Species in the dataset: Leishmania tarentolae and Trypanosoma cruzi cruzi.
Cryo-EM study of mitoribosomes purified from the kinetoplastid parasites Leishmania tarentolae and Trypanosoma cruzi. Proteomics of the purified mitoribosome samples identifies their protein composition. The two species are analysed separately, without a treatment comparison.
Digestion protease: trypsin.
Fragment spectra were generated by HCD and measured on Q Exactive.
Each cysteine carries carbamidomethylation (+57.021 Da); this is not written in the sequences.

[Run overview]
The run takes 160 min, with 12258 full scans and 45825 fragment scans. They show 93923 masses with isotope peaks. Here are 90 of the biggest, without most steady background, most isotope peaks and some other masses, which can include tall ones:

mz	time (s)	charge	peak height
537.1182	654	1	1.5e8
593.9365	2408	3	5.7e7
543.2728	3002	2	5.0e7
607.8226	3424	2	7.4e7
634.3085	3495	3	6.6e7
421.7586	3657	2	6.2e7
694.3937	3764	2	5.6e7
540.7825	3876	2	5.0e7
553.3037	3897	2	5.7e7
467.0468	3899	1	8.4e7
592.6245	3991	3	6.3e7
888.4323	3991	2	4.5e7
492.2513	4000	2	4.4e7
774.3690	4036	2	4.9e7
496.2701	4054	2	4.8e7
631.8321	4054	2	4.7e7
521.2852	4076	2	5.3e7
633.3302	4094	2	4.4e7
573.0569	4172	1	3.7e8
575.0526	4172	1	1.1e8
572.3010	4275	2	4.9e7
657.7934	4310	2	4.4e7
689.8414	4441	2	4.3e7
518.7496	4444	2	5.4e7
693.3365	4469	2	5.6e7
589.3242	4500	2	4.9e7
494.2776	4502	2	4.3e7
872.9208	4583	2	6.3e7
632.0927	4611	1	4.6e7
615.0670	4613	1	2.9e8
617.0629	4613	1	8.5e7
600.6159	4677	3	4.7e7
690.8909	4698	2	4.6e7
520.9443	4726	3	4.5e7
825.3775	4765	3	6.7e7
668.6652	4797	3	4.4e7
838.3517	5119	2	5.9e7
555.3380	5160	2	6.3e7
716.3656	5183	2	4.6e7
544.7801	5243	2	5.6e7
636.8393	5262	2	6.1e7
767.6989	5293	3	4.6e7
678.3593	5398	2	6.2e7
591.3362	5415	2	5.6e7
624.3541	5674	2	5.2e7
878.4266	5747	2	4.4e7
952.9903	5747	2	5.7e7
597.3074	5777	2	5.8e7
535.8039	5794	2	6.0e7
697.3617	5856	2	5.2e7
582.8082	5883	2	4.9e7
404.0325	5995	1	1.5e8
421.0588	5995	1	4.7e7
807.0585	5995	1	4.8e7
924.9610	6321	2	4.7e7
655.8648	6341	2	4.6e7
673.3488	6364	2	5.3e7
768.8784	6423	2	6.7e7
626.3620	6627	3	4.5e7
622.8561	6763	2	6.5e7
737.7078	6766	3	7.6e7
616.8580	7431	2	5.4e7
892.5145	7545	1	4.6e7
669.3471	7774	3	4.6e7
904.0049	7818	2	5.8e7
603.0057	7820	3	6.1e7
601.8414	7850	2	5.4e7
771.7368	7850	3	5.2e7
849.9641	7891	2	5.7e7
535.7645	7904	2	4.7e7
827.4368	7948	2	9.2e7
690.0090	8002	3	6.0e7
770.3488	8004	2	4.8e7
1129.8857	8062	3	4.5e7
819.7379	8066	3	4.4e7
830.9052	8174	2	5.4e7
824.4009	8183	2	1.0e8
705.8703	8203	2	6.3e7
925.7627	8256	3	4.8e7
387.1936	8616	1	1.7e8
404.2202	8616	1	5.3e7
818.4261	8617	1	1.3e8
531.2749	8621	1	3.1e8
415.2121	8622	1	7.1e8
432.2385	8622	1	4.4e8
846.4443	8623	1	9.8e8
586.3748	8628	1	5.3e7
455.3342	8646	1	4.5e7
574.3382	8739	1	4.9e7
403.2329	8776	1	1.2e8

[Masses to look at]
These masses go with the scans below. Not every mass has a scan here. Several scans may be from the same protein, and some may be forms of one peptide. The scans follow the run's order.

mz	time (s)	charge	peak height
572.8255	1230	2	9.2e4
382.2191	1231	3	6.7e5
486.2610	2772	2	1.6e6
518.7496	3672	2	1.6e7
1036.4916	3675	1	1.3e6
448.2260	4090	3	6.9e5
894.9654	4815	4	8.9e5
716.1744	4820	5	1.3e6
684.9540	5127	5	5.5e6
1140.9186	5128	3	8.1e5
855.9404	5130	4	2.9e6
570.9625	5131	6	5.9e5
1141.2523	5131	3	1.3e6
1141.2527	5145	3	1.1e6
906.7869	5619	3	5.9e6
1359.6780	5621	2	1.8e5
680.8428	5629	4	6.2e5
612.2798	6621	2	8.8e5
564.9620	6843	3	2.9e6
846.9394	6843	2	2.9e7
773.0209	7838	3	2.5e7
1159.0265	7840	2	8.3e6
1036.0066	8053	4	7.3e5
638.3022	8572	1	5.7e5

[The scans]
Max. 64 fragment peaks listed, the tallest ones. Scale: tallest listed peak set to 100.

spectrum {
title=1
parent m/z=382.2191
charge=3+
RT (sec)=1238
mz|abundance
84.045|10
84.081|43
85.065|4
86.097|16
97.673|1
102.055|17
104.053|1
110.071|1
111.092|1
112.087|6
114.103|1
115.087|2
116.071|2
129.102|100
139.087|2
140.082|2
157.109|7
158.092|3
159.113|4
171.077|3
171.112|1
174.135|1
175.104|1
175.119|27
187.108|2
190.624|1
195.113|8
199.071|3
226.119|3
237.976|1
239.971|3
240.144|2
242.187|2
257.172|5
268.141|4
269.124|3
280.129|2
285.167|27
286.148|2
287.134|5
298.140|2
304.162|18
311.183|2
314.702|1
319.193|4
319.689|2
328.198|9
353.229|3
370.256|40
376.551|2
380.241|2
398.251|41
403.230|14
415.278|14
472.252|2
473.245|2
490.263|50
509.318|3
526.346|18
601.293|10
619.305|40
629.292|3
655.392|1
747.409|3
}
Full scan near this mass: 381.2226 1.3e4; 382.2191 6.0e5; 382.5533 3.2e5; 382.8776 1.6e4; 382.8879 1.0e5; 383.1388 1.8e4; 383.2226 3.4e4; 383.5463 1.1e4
Peak annotations: 175.119 y1, 304.162 y2, 403.230 y3, 490.263 y4, 619.305 y5, 285.167 b2, 398.251 b3, 526.346 b4, 655.392 b5, 328.198 b5++, 157.109 y1-H2O, 158.092 y1-NH3, 286.148 y2-H2O, 287.134 y2-NH3, 472.252 y4-H2O, 601.293 y5-H2O, 268.141 b2-NH3, 380.241 b3-H2O, 190.624 b3-H2O++, 509.318 b4-NH3, 319.193 b5-H2O++, 257.172 a2, 370.256 a3, 159.113 internal SV-CO, 187.108 internal SV, 242.187 internal LK, 84.045 imm(E-H2O), 84.081 imm(K-NH3), 86.097 imm(L/I), 102.055 imm(E), 112.087 imm(R-NH3)
Proposed peptide: RQLKESVER
How sure: near certain, 99%
Source protein: Uncharacterized protein (LtaPh_3633600, A0A640L0U1)

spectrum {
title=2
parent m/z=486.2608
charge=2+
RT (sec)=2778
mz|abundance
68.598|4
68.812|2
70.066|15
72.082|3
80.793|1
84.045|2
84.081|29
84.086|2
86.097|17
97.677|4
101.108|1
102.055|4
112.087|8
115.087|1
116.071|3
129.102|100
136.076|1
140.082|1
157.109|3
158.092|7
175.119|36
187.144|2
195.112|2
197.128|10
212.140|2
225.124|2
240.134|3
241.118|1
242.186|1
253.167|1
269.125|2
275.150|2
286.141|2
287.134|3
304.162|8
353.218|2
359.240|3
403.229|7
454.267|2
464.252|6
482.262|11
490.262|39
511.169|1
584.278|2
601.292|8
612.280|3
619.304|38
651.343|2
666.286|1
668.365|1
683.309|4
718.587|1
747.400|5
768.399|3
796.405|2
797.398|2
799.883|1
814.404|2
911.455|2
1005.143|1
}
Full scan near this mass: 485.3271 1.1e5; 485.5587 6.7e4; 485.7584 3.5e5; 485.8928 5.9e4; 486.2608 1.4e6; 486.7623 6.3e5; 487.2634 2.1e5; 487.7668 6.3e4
Relative to scan 1, the neutral mass is about 173.13 Da lighter. Shared peaks include that scan's y1, y2, y3, y4 and y5. Shifted by that mass: scan 1's b3 to 225.124 (b2 here), b4 to 353.218 (b3 here), b5 to 482.262 (b4 here).
Peak annotations: 175.119 y1, 304.162 y2, 403.229 y3, 490.262 y4, 619.304 y5, 747.400 y6, 225.124 b2, 353.218 b3, 482.262 b4, 668.365 b6, 797.398 b7, 157.109 y1-H2O, 158.092 y1-NH3, 287.134 y2-NH3, 601.292 y5-H2O, 464.252 b4-H2O, 84.045 a1, 197.128 a2, 454.267 a4, 242.186 internal LK, 72.082 imm(V), 84.081 imm(K-NH3), 86.097 imm(L/I), 101.108 imm(K), 102.055 imm(E), 112.087 imm(R-NH3)
Proposed peptide: [-17.0265]-QLKESVER
How sure: near certain, 99%
Source protein: Uncharacterized protein (LtaPh_3633600, A0A640L0U1)

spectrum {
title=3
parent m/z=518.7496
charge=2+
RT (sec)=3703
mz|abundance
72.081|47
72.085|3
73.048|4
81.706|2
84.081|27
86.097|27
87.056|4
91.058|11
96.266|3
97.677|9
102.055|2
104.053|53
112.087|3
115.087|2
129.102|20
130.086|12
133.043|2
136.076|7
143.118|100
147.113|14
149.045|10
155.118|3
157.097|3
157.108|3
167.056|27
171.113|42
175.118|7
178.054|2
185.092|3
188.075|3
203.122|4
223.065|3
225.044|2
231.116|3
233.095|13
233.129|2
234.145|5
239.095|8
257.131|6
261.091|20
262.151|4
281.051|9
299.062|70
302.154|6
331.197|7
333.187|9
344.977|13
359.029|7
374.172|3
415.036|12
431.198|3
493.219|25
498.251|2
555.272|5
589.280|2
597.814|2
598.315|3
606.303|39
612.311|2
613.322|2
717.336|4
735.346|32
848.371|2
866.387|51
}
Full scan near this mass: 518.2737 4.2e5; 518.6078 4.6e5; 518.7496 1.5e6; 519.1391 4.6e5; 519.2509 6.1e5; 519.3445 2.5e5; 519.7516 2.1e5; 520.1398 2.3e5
Peak annotations: 175.118 y1, 262.151 y2, 333.187 y3, 493.219 y4, 606.303 y5, 735.346 y6, 866.387 y7, 171.113 b2, 302.154 b3, 431.198 b4, 157.108 y1-H2O, 589.280 y5-NH3, 717.336 y6-H2O, 848.371 y7-H2O, 143.118 a2, 203.122 internal VM-CO, 231.116 internal VM, 233.095 internal ME-CO, 261.091 internal ME, 374.172 internal MEL, 72.081 imm(V), 86.097 imm(L/I), 102.055 imm(E), 104.053 imm(M), 112.087 imm(R-NH3), 133.043 imm(C(cam))
Proposed peptide: AVMELCASR
How sure: near certain, 99%
Source protein: Uncharacterized protein (LtaPh_3633600, A0A640L0U1)

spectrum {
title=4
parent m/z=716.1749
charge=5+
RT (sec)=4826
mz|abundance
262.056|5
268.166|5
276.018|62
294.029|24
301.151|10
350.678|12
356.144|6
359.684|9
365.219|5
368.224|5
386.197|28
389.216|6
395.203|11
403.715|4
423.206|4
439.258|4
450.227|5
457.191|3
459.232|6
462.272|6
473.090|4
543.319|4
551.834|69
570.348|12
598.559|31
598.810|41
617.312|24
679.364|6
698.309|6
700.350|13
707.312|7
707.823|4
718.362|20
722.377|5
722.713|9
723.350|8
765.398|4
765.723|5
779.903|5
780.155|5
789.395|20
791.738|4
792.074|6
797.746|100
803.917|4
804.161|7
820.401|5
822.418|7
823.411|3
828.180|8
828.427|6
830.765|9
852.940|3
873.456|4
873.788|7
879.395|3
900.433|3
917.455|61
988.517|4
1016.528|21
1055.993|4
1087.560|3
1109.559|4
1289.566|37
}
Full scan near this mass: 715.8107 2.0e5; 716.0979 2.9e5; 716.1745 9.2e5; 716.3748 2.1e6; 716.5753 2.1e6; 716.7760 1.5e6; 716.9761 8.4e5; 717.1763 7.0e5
Peak annotations: 570.348 y5, 439.258 y8++, 551.834 y10++, 368.224 y10+++, 679.364 y18+++, 722.377 y19+++, 765.398 y20+++, 797.746 y21+++, 830.765 y22+++, 873.456 y23+++, 268.166 b3, 365.219 b4, 462.272 b5, 1087.560 b11, 543.319 y10-NH3++, 301.151 internal TAQ, 356.144 internal PEE, 389.216 internal PPPP, 423.206 internal PPPM, 457.191 internal PEET, 617.312 internal PPPPPM, 722.713 y19+++ isotope, 873.788 y23+++ isotope
Proposed peptide: VAPPPPPMTAQVPEETYATRPEDPKVAHPAARR
How sure: very likely, 90%
Source protein: Uncharacterized protein (LtaPh_3633600, A0A640L0U1)

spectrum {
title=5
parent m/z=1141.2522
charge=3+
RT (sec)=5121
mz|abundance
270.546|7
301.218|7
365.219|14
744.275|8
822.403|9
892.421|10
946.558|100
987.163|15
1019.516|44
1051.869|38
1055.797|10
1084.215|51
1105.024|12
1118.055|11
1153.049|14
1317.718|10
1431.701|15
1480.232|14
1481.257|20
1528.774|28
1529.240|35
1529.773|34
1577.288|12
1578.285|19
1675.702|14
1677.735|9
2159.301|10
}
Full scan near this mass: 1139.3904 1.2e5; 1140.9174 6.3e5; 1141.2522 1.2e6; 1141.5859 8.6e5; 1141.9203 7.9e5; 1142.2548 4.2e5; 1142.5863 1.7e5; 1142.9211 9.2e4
Peak annotations: 946.558 y9, 1118.055 y20++, 1431.701 y26++, 1480.232 y27++, 1528.774 y28++, 1577.288 y29++, 1084.215 y30+++, 365.219 b4
Proposed peptide: VAPPPPPMTAQVPEETYATRPEDPKVAHPAAR as its M+1 isotope
How sure: toss-up, 60%
Other candidates: anything else, toss-up, 40%
Source protein: Uncharacterized protein (LtaPh_3633600, A0A640L0U1), if the peptide is right

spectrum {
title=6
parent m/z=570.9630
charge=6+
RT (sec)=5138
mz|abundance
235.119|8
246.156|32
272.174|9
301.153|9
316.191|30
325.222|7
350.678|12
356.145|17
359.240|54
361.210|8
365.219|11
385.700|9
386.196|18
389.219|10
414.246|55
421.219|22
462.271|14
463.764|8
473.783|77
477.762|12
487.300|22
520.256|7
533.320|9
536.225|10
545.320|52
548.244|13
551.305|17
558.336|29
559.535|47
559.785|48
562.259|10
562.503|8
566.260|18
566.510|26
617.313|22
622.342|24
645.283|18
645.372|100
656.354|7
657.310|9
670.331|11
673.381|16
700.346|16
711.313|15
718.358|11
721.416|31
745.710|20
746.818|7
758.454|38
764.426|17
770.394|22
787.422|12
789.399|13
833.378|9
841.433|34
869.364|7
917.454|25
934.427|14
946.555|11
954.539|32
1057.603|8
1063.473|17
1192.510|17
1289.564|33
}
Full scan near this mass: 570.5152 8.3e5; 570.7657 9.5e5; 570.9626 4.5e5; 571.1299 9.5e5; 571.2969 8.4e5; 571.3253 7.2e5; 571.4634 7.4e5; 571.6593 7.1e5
Relative to scan 4, this peptide measures about 156.10 Da lighter. Recurring here: that scan's b4 and b5. Shifted by that mass, divided by the ion's charge: scan 4's y5 to 414.246 (y4 here), y8++ to 361.210 (y7++ here), y10++ to 473.783 (y9++ here), y10+++ to 316.191 (y9+++ here), y21+++ to 745.710 (y20+++ here).
Peak annotations: 246.156 y2, 414.246 y4, 551.305 y5, 622.342 y6, 721.416 y7, 361.210 y7++, 946.555 y9, 473.783 y9++, 316.191 y9+++, 745.710 y20+++, 365.219 b4, 462.271 b5, 787.422 b8, 301.153 internal TAQ, 325.222 internal PKV, 356.145 internal PEE, 389.219 internal PPPP, 520.256 internal PPPPM, 533.320 internal PKVAH, 617.313 internal PPPPPM
Proposed peptide: VAPPPPPMTAQVPEETYATRPEDPKVAHPAAR
How sure: very likely, 90%
Source protein: Uncharacterized protein (LtaPh_3633600, A0A640L0U1)
Likely interfering peptide: ERDFYQDHTYHNQWIAR [z=4] - 359.240 y3, 545.320 y4, 548.244 b4, 673.381 y5, 711.313 b5, 1192.510 b9

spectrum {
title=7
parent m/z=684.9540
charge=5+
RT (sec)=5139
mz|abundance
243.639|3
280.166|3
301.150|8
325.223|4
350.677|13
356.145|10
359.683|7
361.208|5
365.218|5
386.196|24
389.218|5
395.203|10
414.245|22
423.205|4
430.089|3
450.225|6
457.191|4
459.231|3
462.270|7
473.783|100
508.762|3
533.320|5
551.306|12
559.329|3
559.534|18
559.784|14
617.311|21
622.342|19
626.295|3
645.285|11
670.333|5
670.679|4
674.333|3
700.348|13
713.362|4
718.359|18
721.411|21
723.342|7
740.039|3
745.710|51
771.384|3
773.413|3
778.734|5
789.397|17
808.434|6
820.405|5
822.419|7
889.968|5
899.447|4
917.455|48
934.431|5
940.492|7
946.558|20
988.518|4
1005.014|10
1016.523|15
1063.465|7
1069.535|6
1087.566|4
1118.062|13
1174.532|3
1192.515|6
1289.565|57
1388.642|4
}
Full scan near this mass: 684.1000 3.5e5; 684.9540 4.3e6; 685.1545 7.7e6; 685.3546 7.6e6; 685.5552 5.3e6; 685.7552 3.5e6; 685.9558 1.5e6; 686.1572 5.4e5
Same neutral mass as scan 6, at another charge and at about the same time. The peaks in common include that scan's y4, y5, y6, y7, y7++, y9, y9++ and y20+++.
Peak annotations: 414.245 y4, 551.306 y5, 622.342 y6, 721.411 y7, 361.208 y7++, 946.558 y9, 473.783 y9++, 808.434 y15++, 889.968 y16++, 940.492 y17++, 1005.014 y18++, 1069.535 y19++, 713.362 y19+++, 1118.062 y20++, 745.710 y20+++, 778.734 y21+++, 365.218 b4, 462.270 b5, 559.329 b6, 1087.566 b11, 301.150 internal TAQ, 325.223 internal PKV, 356.145 internal PEE, 389.218 internal PPPP, 423.205 internal PPPM, 457.191 internal PEET, 533.320 internal PKVAH, 617.311 internal PPPPPM, 626.295 internal PPMTAQ
Proposed peptide: VAPPPPPMTAQVPEETYATRPEDPKVAHPAAR
How sure: very likely, 90%
Source protein: Uncharacterized protein (LtaPh_3633600, A0A640L0U1)

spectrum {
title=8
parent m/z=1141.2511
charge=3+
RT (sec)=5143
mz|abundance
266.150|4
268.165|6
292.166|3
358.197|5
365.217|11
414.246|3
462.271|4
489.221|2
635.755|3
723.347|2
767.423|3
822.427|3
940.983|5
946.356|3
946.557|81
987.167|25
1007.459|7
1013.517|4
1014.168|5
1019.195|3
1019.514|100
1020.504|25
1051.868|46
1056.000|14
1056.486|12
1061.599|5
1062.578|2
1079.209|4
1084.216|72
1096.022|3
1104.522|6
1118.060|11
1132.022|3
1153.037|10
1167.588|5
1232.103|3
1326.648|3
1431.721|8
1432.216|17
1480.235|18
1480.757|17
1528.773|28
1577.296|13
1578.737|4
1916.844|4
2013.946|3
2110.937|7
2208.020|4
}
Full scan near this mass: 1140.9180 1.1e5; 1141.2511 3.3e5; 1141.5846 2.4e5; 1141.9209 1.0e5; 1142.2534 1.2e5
Peak annotations: 414.246 y4, 946.557 y9, 1061.599 y10, 1118.060 y20++, 1167.588 y21++, 1431.721 y26++, 1480.235 y27++, 1528.773 y28++, 1577.296 y29++, 1051.868 y29+++, 1084.216 y30+++, 268.165 b3, 365.217 b4, 462.271 b5, 266.150 internal APP, 292.166 internal PPP, 1432.216 y26++ isotope
Proposed peptide: VAPPPPPMTAQVPEETYATRPEDPKVAHPAAR as its M+1 isotope
How sure: very likely, 90%
Source protein: Uncharacterized protein (LtaPh_3633600, A0A640L0U1)

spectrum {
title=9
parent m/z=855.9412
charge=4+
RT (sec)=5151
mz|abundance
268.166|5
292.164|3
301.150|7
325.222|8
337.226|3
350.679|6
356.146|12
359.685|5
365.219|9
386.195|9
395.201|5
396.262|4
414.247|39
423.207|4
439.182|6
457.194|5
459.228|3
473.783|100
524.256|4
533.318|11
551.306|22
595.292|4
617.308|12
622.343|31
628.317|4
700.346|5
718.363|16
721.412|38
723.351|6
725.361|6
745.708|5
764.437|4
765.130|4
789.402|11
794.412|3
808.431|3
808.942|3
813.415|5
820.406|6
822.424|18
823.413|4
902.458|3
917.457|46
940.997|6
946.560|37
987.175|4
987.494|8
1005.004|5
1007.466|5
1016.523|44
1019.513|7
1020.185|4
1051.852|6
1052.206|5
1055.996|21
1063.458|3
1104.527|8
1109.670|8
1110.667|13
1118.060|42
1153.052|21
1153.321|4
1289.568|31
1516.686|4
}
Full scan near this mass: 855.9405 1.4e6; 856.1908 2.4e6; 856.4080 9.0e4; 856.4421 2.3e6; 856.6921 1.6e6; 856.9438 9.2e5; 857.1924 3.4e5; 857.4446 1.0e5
Same neutral mass as scan 6, at another charge and at about the same time. The peaks in common include scan 6's b4, y4, y5, y6, y7, y9, y9++ and y20+++.
Peak annotations: 414.247 y4, 551.306 y5, 622.343 y6, 721.412 y7, 946.560 y9, 473.783 y9++, 808.431 y15++, 1118.060 y20++, 745.708 y20+++, 1019.513 y28+++, 813.415 y30++++, 268.166 b3, 365.219 b4, 337.226 a4, 292.164 internal PPP, 301.150 internal TAQ, 325.222 internal PKV, 356.146 internal PEE, 396.262 internal PKVA, 423.207 internal PPPM, 439.182 internal PEDP, 457.194 internal PEET, 524.256 internal PPPMT, 533.318 internal PKVAH, 595.292 internal PPPMTA, 628.317 internal PMTAQV
Proposed peptide: VAPPPPPMTAQVPEETYATRPEDPKVAHPAAR
How sure: very likely, 90%
Source protein: Uncharacterized protein (LtaPh_3633600, A0A640L0U1)

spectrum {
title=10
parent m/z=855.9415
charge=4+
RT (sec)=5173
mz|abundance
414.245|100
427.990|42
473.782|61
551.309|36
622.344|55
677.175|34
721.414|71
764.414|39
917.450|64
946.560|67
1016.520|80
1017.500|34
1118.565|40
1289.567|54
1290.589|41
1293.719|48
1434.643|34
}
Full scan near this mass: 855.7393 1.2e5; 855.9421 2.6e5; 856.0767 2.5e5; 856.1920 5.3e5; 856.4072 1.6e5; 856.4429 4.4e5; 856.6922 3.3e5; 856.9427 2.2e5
The same precursor as scan 9 and at about the same time. The peaks in common include that scan's y4, y5, y6, y7, y9 and y9++.
Peak annotations: 414.245 y4, 551.309 y5, 622.344 y6, 721.414 y7, 946.560 y9, 473.782 y9++, 764.414 y14-NH3++
Proposed peptide: VAPPPPPMTAQVPEETYATRPEDPKVAHPAAR
How sure: toss-up, 60%
Other candidates: anything else, toss-up, 40%
Source protein: Uncharacterized protein (LtaPh_3633600, A0A640L0U1), if the peptide is right

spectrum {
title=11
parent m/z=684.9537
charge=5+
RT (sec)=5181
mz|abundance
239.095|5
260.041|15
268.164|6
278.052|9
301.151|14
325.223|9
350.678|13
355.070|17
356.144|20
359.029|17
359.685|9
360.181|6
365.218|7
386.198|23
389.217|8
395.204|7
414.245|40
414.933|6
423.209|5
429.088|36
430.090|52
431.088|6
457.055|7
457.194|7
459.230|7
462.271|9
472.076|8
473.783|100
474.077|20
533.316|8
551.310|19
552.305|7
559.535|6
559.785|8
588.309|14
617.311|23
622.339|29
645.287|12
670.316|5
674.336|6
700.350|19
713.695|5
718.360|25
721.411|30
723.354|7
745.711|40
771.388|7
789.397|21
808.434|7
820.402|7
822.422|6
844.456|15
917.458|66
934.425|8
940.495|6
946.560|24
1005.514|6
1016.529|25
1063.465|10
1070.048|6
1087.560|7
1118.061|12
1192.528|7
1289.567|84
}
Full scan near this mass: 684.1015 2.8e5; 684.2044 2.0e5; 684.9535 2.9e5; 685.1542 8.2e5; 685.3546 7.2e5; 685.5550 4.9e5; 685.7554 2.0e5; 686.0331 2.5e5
The same precursor as scan 7. Recurring here: that scan's y6, y7, y9, y9++, y15++, y17++, y20++ and y20+++.
Peak annotations: 414.245 y4, 551.310 y5, 622.339 y6, 721.411 y7, 946.560 y9, 473.783 y9++, 808.434 y15++, 940.495 y17++, 1118.061 y20++, 745.711 y20+++, 268.164 b3, 365.218 b4, 462.271 b5, 1087.560 b11, 301.151 internal TAQ, 325.223 internal PKV, 356.144 internal PEE, 389.217 internal PPPP, 423.209 internal PPPM, 457.194 internal PEET, 533.316 internal PKVAH, 617.311 internal PPPPPM
Proposed peptide: VAPPPPPMTAQVPEETYATRPEDPKVAHPAAR
How sure: very likely, 90%
Source protein: Uncharacterized protein (LtaPh_3633600, A0A640L0U1)

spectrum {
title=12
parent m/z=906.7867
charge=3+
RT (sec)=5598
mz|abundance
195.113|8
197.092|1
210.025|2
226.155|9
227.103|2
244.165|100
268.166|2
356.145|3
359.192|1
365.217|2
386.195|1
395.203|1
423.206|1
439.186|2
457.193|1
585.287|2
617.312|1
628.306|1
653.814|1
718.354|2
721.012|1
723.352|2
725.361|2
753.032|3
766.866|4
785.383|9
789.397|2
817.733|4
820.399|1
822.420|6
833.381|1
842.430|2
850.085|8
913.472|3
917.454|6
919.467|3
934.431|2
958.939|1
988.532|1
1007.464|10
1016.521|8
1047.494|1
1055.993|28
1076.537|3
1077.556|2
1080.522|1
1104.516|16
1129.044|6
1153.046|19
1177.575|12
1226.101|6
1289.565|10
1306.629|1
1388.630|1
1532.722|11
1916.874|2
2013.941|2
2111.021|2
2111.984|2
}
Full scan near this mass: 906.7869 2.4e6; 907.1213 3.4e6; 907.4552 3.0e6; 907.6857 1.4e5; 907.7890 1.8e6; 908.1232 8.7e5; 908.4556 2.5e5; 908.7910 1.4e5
Relative to scan 11, this peptide measures about 702.39 Da lighter. Shared peaks include that scan's b3 and b4. Shifted by that mass, divided by the ion's charge: scan 11's y9 to 244.165 (y2 here), y20++ to 766.866 (y13++ here).
Peak annotations: 244.165 y2, 359.192 y3, 585.287 y5, 842.430 y7, 913.472 y8, 1076.537 y9, 1177.575 y10, 1306.629 y11, 653.814 y11++, 1532.722 y13, 766.866 y13++, 1080.522 y19++, 1129.044 y20++, 1226.101 y22++, 817.733 y22+++, 850.085 y23+++, 268.166 b3, 365.217 b4, 226.155 y2-H2O, 195.113 internal PP, 227.103 internal PE, 356.145 internal PEE, 423.206 internal PPPM, 457.193 internal PEET, 617.312 internal PPPPPM
Proposed peptide: VAPPPPPMTAQVPEETYATRPEDPK
How sure: near certain, 99%
Source protein: Uncharacterized protein (LtaPh_3633600, A0A640L0U1)

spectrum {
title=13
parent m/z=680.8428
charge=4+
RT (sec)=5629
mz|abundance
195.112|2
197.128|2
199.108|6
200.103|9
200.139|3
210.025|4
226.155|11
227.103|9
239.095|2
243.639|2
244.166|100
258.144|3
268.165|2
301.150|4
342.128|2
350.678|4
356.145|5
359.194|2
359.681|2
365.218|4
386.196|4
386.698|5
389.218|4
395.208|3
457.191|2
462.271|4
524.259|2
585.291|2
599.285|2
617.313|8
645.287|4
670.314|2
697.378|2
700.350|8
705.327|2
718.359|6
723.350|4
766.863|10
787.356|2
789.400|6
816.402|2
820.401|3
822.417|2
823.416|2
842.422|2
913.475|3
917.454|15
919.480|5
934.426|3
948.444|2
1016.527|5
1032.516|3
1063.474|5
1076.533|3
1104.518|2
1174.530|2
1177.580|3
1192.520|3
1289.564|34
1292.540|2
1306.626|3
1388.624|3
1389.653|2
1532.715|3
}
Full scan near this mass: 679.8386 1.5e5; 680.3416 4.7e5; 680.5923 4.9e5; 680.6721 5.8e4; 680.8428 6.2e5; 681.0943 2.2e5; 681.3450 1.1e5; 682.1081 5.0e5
Peak annotations: 244.166 y2, 359.194 y3, 585.291 y5, 913.475 y8, 1076.533 y9, 1177.580 y10, 1306.626 y11, 1532.715 y13, 766.863 y13++, 816.402 y14++, 268.165 b3, 365.218 b4, 462.271 b5, 226.155 y2-H2O, 301.150 internal TAQ, 342.128 internal PED, 356.145 internal PEE, 389.218 internal PPPP, 457.191 internal PEET, 617.313 internal PPPPPM
Proposed peptide: VAPPPPPMTAQVPEETYATRPEDPK as its M+2 isotope
How sure: near certain, 98%
Source protein: Uncharacterized protein (LtaPh_3633600, A0A640L0U1)

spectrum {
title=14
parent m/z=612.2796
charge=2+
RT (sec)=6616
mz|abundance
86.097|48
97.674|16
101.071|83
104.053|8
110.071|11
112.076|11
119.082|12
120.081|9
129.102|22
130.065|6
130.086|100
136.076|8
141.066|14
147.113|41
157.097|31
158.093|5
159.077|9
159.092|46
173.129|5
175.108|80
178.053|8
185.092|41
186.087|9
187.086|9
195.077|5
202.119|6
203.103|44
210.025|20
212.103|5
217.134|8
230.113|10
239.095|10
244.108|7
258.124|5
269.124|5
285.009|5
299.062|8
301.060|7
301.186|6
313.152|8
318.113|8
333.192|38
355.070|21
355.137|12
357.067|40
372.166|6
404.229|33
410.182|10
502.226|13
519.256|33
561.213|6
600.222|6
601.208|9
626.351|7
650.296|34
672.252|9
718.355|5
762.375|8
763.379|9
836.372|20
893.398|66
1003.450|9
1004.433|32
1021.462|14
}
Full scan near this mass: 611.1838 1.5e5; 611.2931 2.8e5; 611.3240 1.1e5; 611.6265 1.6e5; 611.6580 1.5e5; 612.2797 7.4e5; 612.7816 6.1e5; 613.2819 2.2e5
Peak annotations: 147.113 y1, 333.192 y2, 404.229 y3, 519.256 y4, 650.296 y5, 836.372 y6, 893.398 y7, 1021.462 y8, 203.103 b2, 129.102 y1-H2O, 130.086 y1-NH3, 502.226 y4-NH3, 410.182 y6-NH3++, 1003.450 y8-H2O, 1004.433 y8-NH3, 185.092 b2-H2O, 313.152 b3-H2O, 175.108 a2, 158.093 internal QG-CO, 186.087 internal QG, 202.119 internal TQ-CO, 212.103 internal TQ-H2O, 230.113 internal TQ, 244.108 internal GW, 258.124 internal AW, 318.113 internal MDA, 372.166 internal QGW, 101.071 imm(Q), 104.053 imm(M), 159.092 imm(W)
Proposed peptide: TTQGWMDAWK
How sure: near certain, 99%
Source protein: Uncharacterized protein (LtaPh_3633600, A0A640L0U1)

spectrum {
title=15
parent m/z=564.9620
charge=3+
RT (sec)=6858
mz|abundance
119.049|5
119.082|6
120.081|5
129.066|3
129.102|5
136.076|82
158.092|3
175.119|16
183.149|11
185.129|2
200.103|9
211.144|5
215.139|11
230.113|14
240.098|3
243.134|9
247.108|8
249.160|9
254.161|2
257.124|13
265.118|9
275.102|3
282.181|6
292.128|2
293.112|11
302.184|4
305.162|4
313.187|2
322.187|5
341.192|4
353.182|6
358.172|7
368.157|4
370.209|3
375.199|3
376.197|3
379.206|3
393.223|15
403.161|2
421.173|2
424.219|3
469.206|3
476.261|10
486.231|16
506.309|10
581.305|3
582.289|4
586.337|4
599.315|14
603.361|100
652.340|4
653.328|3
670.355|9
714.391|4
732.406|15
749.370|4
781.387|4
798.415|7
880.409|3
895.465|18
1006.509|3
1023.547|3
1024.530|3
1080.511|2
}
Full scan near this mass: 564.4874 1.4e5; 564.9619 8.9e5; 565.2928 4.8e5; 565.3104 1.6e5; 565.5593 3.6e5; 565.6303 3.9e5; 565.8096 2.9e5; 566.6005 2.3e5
Peak annotations: 175.119 y1, 322.187 y2, 393.223 y3, 506.309 y4, 603.361 y5, 302.184 y5++, 732.406 y6, 895.465 y7, 230.113 b2, 358.172 b3, 486.231 b4, 599.315 b5, 670.355 b6, 798.415 b7, 158.092 y1-NH3, 305.162 y2-NH3, 376.197 y3-NH3, 586.337 y5-NH3, 714.391 y6-H2O, 469.206 b4-NH3, 581.305 b5-H2O, 582.289 b5-NH3, 652.340 b6-H2O, 653.328 b6-NH3, 781.387 b7-NH3, 183.149 internal PL-CO, 185.129 internal LA, 200.103 internal AQ, 211.144 internal PL, 257.124 internal QQ, 265.118 internal YE-CO, 275.102 internal YE-H2O, 282.181 internal PLA, 292.128 internal QY, 293.112 internal YE, 313.187 internal QLA, 370.209 internal QQL, 403.161 internal QYE-H2O, 421.173 internal QYE, 120.081 imm(F), 136.076 imm(Y)
Proposed peptide: TQQQLAQYEPLAFR
How sure: near certain, 99%
Source protein: Uncharacterized protein (LtaPh_3633600, A0A640L0U1)

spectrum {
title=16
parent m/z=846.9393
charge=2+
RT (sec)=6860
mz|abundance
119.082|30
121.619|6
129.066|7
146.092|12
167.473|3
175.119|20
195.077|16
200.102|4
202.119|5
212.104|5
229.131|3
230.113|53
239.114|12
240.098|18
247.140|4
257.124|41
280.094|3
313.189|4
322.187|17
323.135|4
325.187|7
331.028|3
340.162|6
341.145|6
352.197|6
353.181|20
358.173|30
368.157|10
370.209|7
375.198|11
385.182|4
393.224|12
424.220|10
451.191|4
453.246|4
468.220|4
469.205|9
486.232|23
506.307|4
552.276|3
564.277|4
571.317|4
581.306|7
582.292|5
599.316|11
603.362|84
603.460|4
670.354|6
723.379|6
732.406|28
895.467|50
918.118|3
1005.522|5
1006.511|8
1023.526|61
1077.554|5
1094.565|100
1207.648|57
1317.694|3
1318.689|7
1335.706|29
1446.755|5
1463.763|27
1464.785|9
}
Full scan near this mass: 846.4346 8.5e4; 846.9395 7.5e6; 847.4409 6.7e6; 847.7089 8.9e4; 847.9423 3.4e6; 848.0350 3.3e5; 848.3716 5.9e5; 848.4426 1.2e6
The same neutral mass as scan 15, at another charge and at about the same time. The peaks in common include scan 15's b6, y1, y2, y3, y4, y5, y6 and y7.
Peak annotations: 175.119 y1, 322.187 y2, 393.224 y3, 506.307 y4, 603.362 y5, 732.406 y6, 895.467 y7, 1023.526 y8, 1094.565 y9, 1207.648 y10, 1335.706 y11, 1463.763 y12, 230.113 b2, 358.173 b3, 486.232 b4, 599.316 b5, 670.354 b6, 1005.522 y8-H2O, 1317.694 y11-H2O, 1318.689 y11-NH3, 723.379 y12-H2O++, 212.104 b2-H2O, 340.162 b3-H2O, 341.145 b3-NH3, 468.220 b4-H2O, 469.205 b4-NH3, 581.306 b5-H2O, 582.292 b5-NH3, 202.119 a2, 571.317 a5, 200.102 internal AQ, 229.131 internal QQ-CO, 257.124 internal QQ, 313.189 internal QLA, 370.209 internal QQL, 385.182 internal QQQ
Proposed peptide: TQQQLAQYEPLAFR
How sure: near certain, 99%
Source protein: Uncharacterized protein (LtaPh_3633600, A0A640L0U1)

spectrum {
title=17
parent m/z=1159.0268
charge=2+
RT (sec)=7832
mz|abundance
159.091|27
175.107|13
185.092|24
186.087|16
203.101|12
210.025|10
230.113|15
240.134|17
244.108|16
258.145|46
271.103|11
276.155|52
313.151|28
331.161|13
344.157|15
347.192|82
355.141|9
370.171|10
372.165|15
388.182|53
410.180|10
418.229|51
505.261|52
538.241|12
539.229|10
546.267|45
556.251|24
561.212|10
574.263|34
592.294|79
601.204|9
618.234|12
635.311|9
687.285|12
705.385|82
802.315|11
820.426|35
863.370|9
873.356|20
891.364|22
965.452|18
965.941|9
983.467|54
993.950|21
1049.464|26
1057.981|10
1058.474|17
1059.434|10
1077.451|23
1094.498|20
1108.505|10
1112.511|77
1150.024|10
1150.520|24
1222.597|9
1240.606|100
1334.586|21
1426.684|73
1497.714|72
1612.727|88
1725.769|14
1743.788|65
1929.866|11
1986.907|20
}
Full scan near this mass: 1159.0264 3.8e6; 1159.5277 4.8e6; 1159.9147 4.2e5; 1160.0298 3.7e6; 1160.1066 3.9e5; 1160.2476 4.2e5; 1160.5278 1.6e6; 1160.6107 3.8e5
Compared with scan 14, the neutral mass is about 1093.49 Da heavier. Shared peaks include that scan's b2. Shifted by that mass: that scan's y1 to 1240.606 (y11 here), y2 to 1426.684 (y12 here), y3 to 1497.714 (y13 here), y5 to 1743.788 (y15 here), y6 to 1929.866 (y16 here).
Peak annotations: 276.155 y2, 347.192 y3, 418.229 y4, 505.261 y5, 592.294 y6, 705.385 y7, 983.467 y9, 1112.511 y10, 1240.606 y11, 1426.684 y12, 1497.714 y13, 1743.788 y15, 1929.866 y16, 1986.907 y17, 993.950 y17++, 1057.981 y18++, 1108.505 y19++, 203.101 b2, 331.161 b3, 388.182 b4, 574.263 b5, 891.364 b8, 1077.451 b9, 1334.586 b11, 1725.769 b14, 258.145 y2-H2O, 1094.498 y10-H2O, 1222.597 y11-H2O, 1049.464 y18-NH3++, 185.092 b2-H2O, 313.151 b3-H2O, 370.171 b4-H2O, 556.251 b5-H2O, 687.285 b6-H2O, 802.315 b7-H2O, 873.356 b8-H2O, 1059.434 b9-H2O, 175.107 a2, 546.267 a5, 863.370 a8, 1150.024 precursor-H2O++, 1150.520 precursor-NH3++, 186.087 internal QG, 230.113 internal TQ, 244.108 internal GW, 372.165 internal QGW, 159.091 imm(W), 1058.474 y18++ isotope
Proposed peptide: TTQGWMDAWKEYDLSSAAEK
How sure: near certain, 99%
Source protein: Uncharacterized protein (LtaPh_3633600, A0A640L0U1)

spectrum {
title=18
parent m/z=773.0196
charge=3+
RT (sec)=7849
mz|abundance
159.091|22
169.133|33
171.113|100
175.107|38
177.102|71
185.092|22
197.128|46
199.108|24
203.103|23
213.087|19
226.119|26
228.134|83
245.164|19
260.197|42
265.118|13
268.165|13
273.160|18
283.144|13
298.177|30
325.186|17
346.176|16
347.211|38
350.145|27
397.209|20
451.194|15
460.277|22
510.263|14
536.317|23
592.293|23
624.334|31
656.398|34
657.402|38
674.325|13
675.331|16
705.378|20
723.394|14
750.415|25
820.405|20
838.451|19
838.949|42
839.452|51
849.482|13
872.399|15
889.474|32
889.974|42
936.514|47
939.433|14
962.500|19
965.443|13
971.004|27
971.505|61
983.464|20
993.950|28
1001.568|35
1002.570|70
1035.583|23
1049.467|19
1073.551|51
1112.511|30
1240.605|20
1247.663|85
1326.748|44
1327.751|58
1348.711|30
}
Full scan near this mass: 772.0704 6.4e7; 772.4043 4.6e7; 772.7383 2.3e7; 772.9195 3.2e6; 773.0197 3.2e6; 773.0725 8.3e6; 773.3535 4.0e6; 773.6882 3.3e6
The same neutral mass as scan 17, in a different charge state and at about the same time. The peaks in common include that scan's b2, y6, y7, y9, y10, y11 and y17++.
Peak annotations: 592.293 y6, 705.378 y7, 820.405 y8, 983.464 y9, 1112.511 y10, 1240.605 y11, 872.399 y15++, 965.443 y16++, 993.950 y17++, 203.103 b2, 1049.467 y18-NH3++, 185.092 b2-H2O, 175.107 a2, 159.091 imm(W)
Proposed peptide: TTQGWMDAWKEYDLSSAAEK
How sure: near certain, 99%
Source protein: Uncharacterized protein (LtaPh_3633600, A0A640L0U1)
Likely interfering peptide: GLGFYTPDHPQVPFTPVAELK [z=3] - 171.113 b2, 228.134 b3, 260.197 y2, 460.277 y4, 656.398 y6, 1001.568 y9

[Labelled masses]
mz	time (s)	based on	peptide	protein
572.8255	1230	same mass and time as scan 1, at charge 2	RQLKESVER	Uncharacterized protein (A0A640L0U1)
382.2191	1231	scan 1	RQLKESVER	Uncharacterized protein (A0A640L0U1)
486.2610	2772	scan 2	[-17.0265]-QLKESVER	Uncharacterized protein (A0A640L0U1)
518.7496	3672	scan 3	AVMELCASR	Uncharacterized protein (A0A640L0U1)
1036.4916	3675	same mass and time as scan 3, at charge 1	AVMELCASR	Uncharacterized protein (A0A640L0U1)
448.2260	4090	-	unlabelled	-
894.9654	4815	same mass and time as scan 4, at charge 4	VAPPPPPMTAQVPEETYATRPEDPKVAHPAARR	Uncharacterized protein (A0A640L0U1)
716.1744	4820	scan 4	VAPPPPPMTAQVPEETYATRPEDPKVAHPAARR	Uncharacterized protein (A0A640L0U1)
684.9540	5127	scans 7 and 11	VAPPPPPMTAQVPEETYATRPEDPKVAHPAAR	Uncharacterized protein (A0A640L0U1)
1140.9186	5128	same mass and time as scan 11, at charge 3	VAPPPPPMTAQVPEETYATRPEDPKVAHPAAR	Uncharacterized protein (A0A640L0U1)
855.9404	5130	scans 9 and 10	VAPPPPPMTAQVPEETYATRPEDPKVAHPAAR	Uncharacterized protein (A0A640L0U1)
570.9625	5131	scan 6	VAPPPPPMTAQVPEETYATRPEDPKVAHPAAR	Uncharacterized protein (A0A640L0U1)
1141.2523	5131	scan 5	VAPPPPPMTAQVPEETYATRPEDPKVAHPAAR as its M+1 isotope (uncertain)	Uncharacterized protein (A0A640L0U1), if the peptide is right
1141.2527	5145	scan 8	VAPPPPPMTAQVPEETYATRPEDPKVAHPAAR as its M+1 isotope	Uncharacterized protein (A0A640L0U1)
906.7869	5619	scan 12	VAPPPPPMTAQVPEETYATRPEDPK	Uncharacterized protein (A0A640L0U1)
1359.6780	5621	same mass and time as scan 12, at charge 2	VAPPPPPMTAQVPEETYATRPEDPK	Uncharacterized protein (A0A640L0U1)
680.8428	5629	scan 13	VAPPPPPMTAQVPEETYATRPEDPK as its M+2 isotope	Uncharacterized protein (A0A640L0U1)
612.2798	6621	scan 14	TTQGWMDAWK	Uncharacterized protein (A0A640L0U1)
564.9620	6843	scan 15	TQQQLAQYEPLAFR	Uncharacterized protein (A0A640L0U1)
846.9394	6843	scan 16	TQQQLAQYEPLAFR	Uncharacterized protein (A0A640L0U1)
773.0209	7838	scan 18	TTQGWMDAWKEYDLSSAAEK	Uncharacterized protein (A0A640L0U1)
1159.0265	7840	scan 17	TTQGWMDAWKEYDLSSAAEK	Uncharacterized protein (A0A640L0U1)
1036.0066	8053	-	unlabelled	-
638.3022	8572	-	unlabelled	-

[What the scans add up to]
- Scans 1, 2, 3, 4, 6, 7, 8, 9, 11, 12, 13, 14, 15, 16, 17 and 18: 9 peptides of Uncharacterized protein (LtaPh_3633600, A0A640L0U1). These scans cover residues 95-158 and 175-194 of its 194 residues. Scans 5 and 10 may belong here too.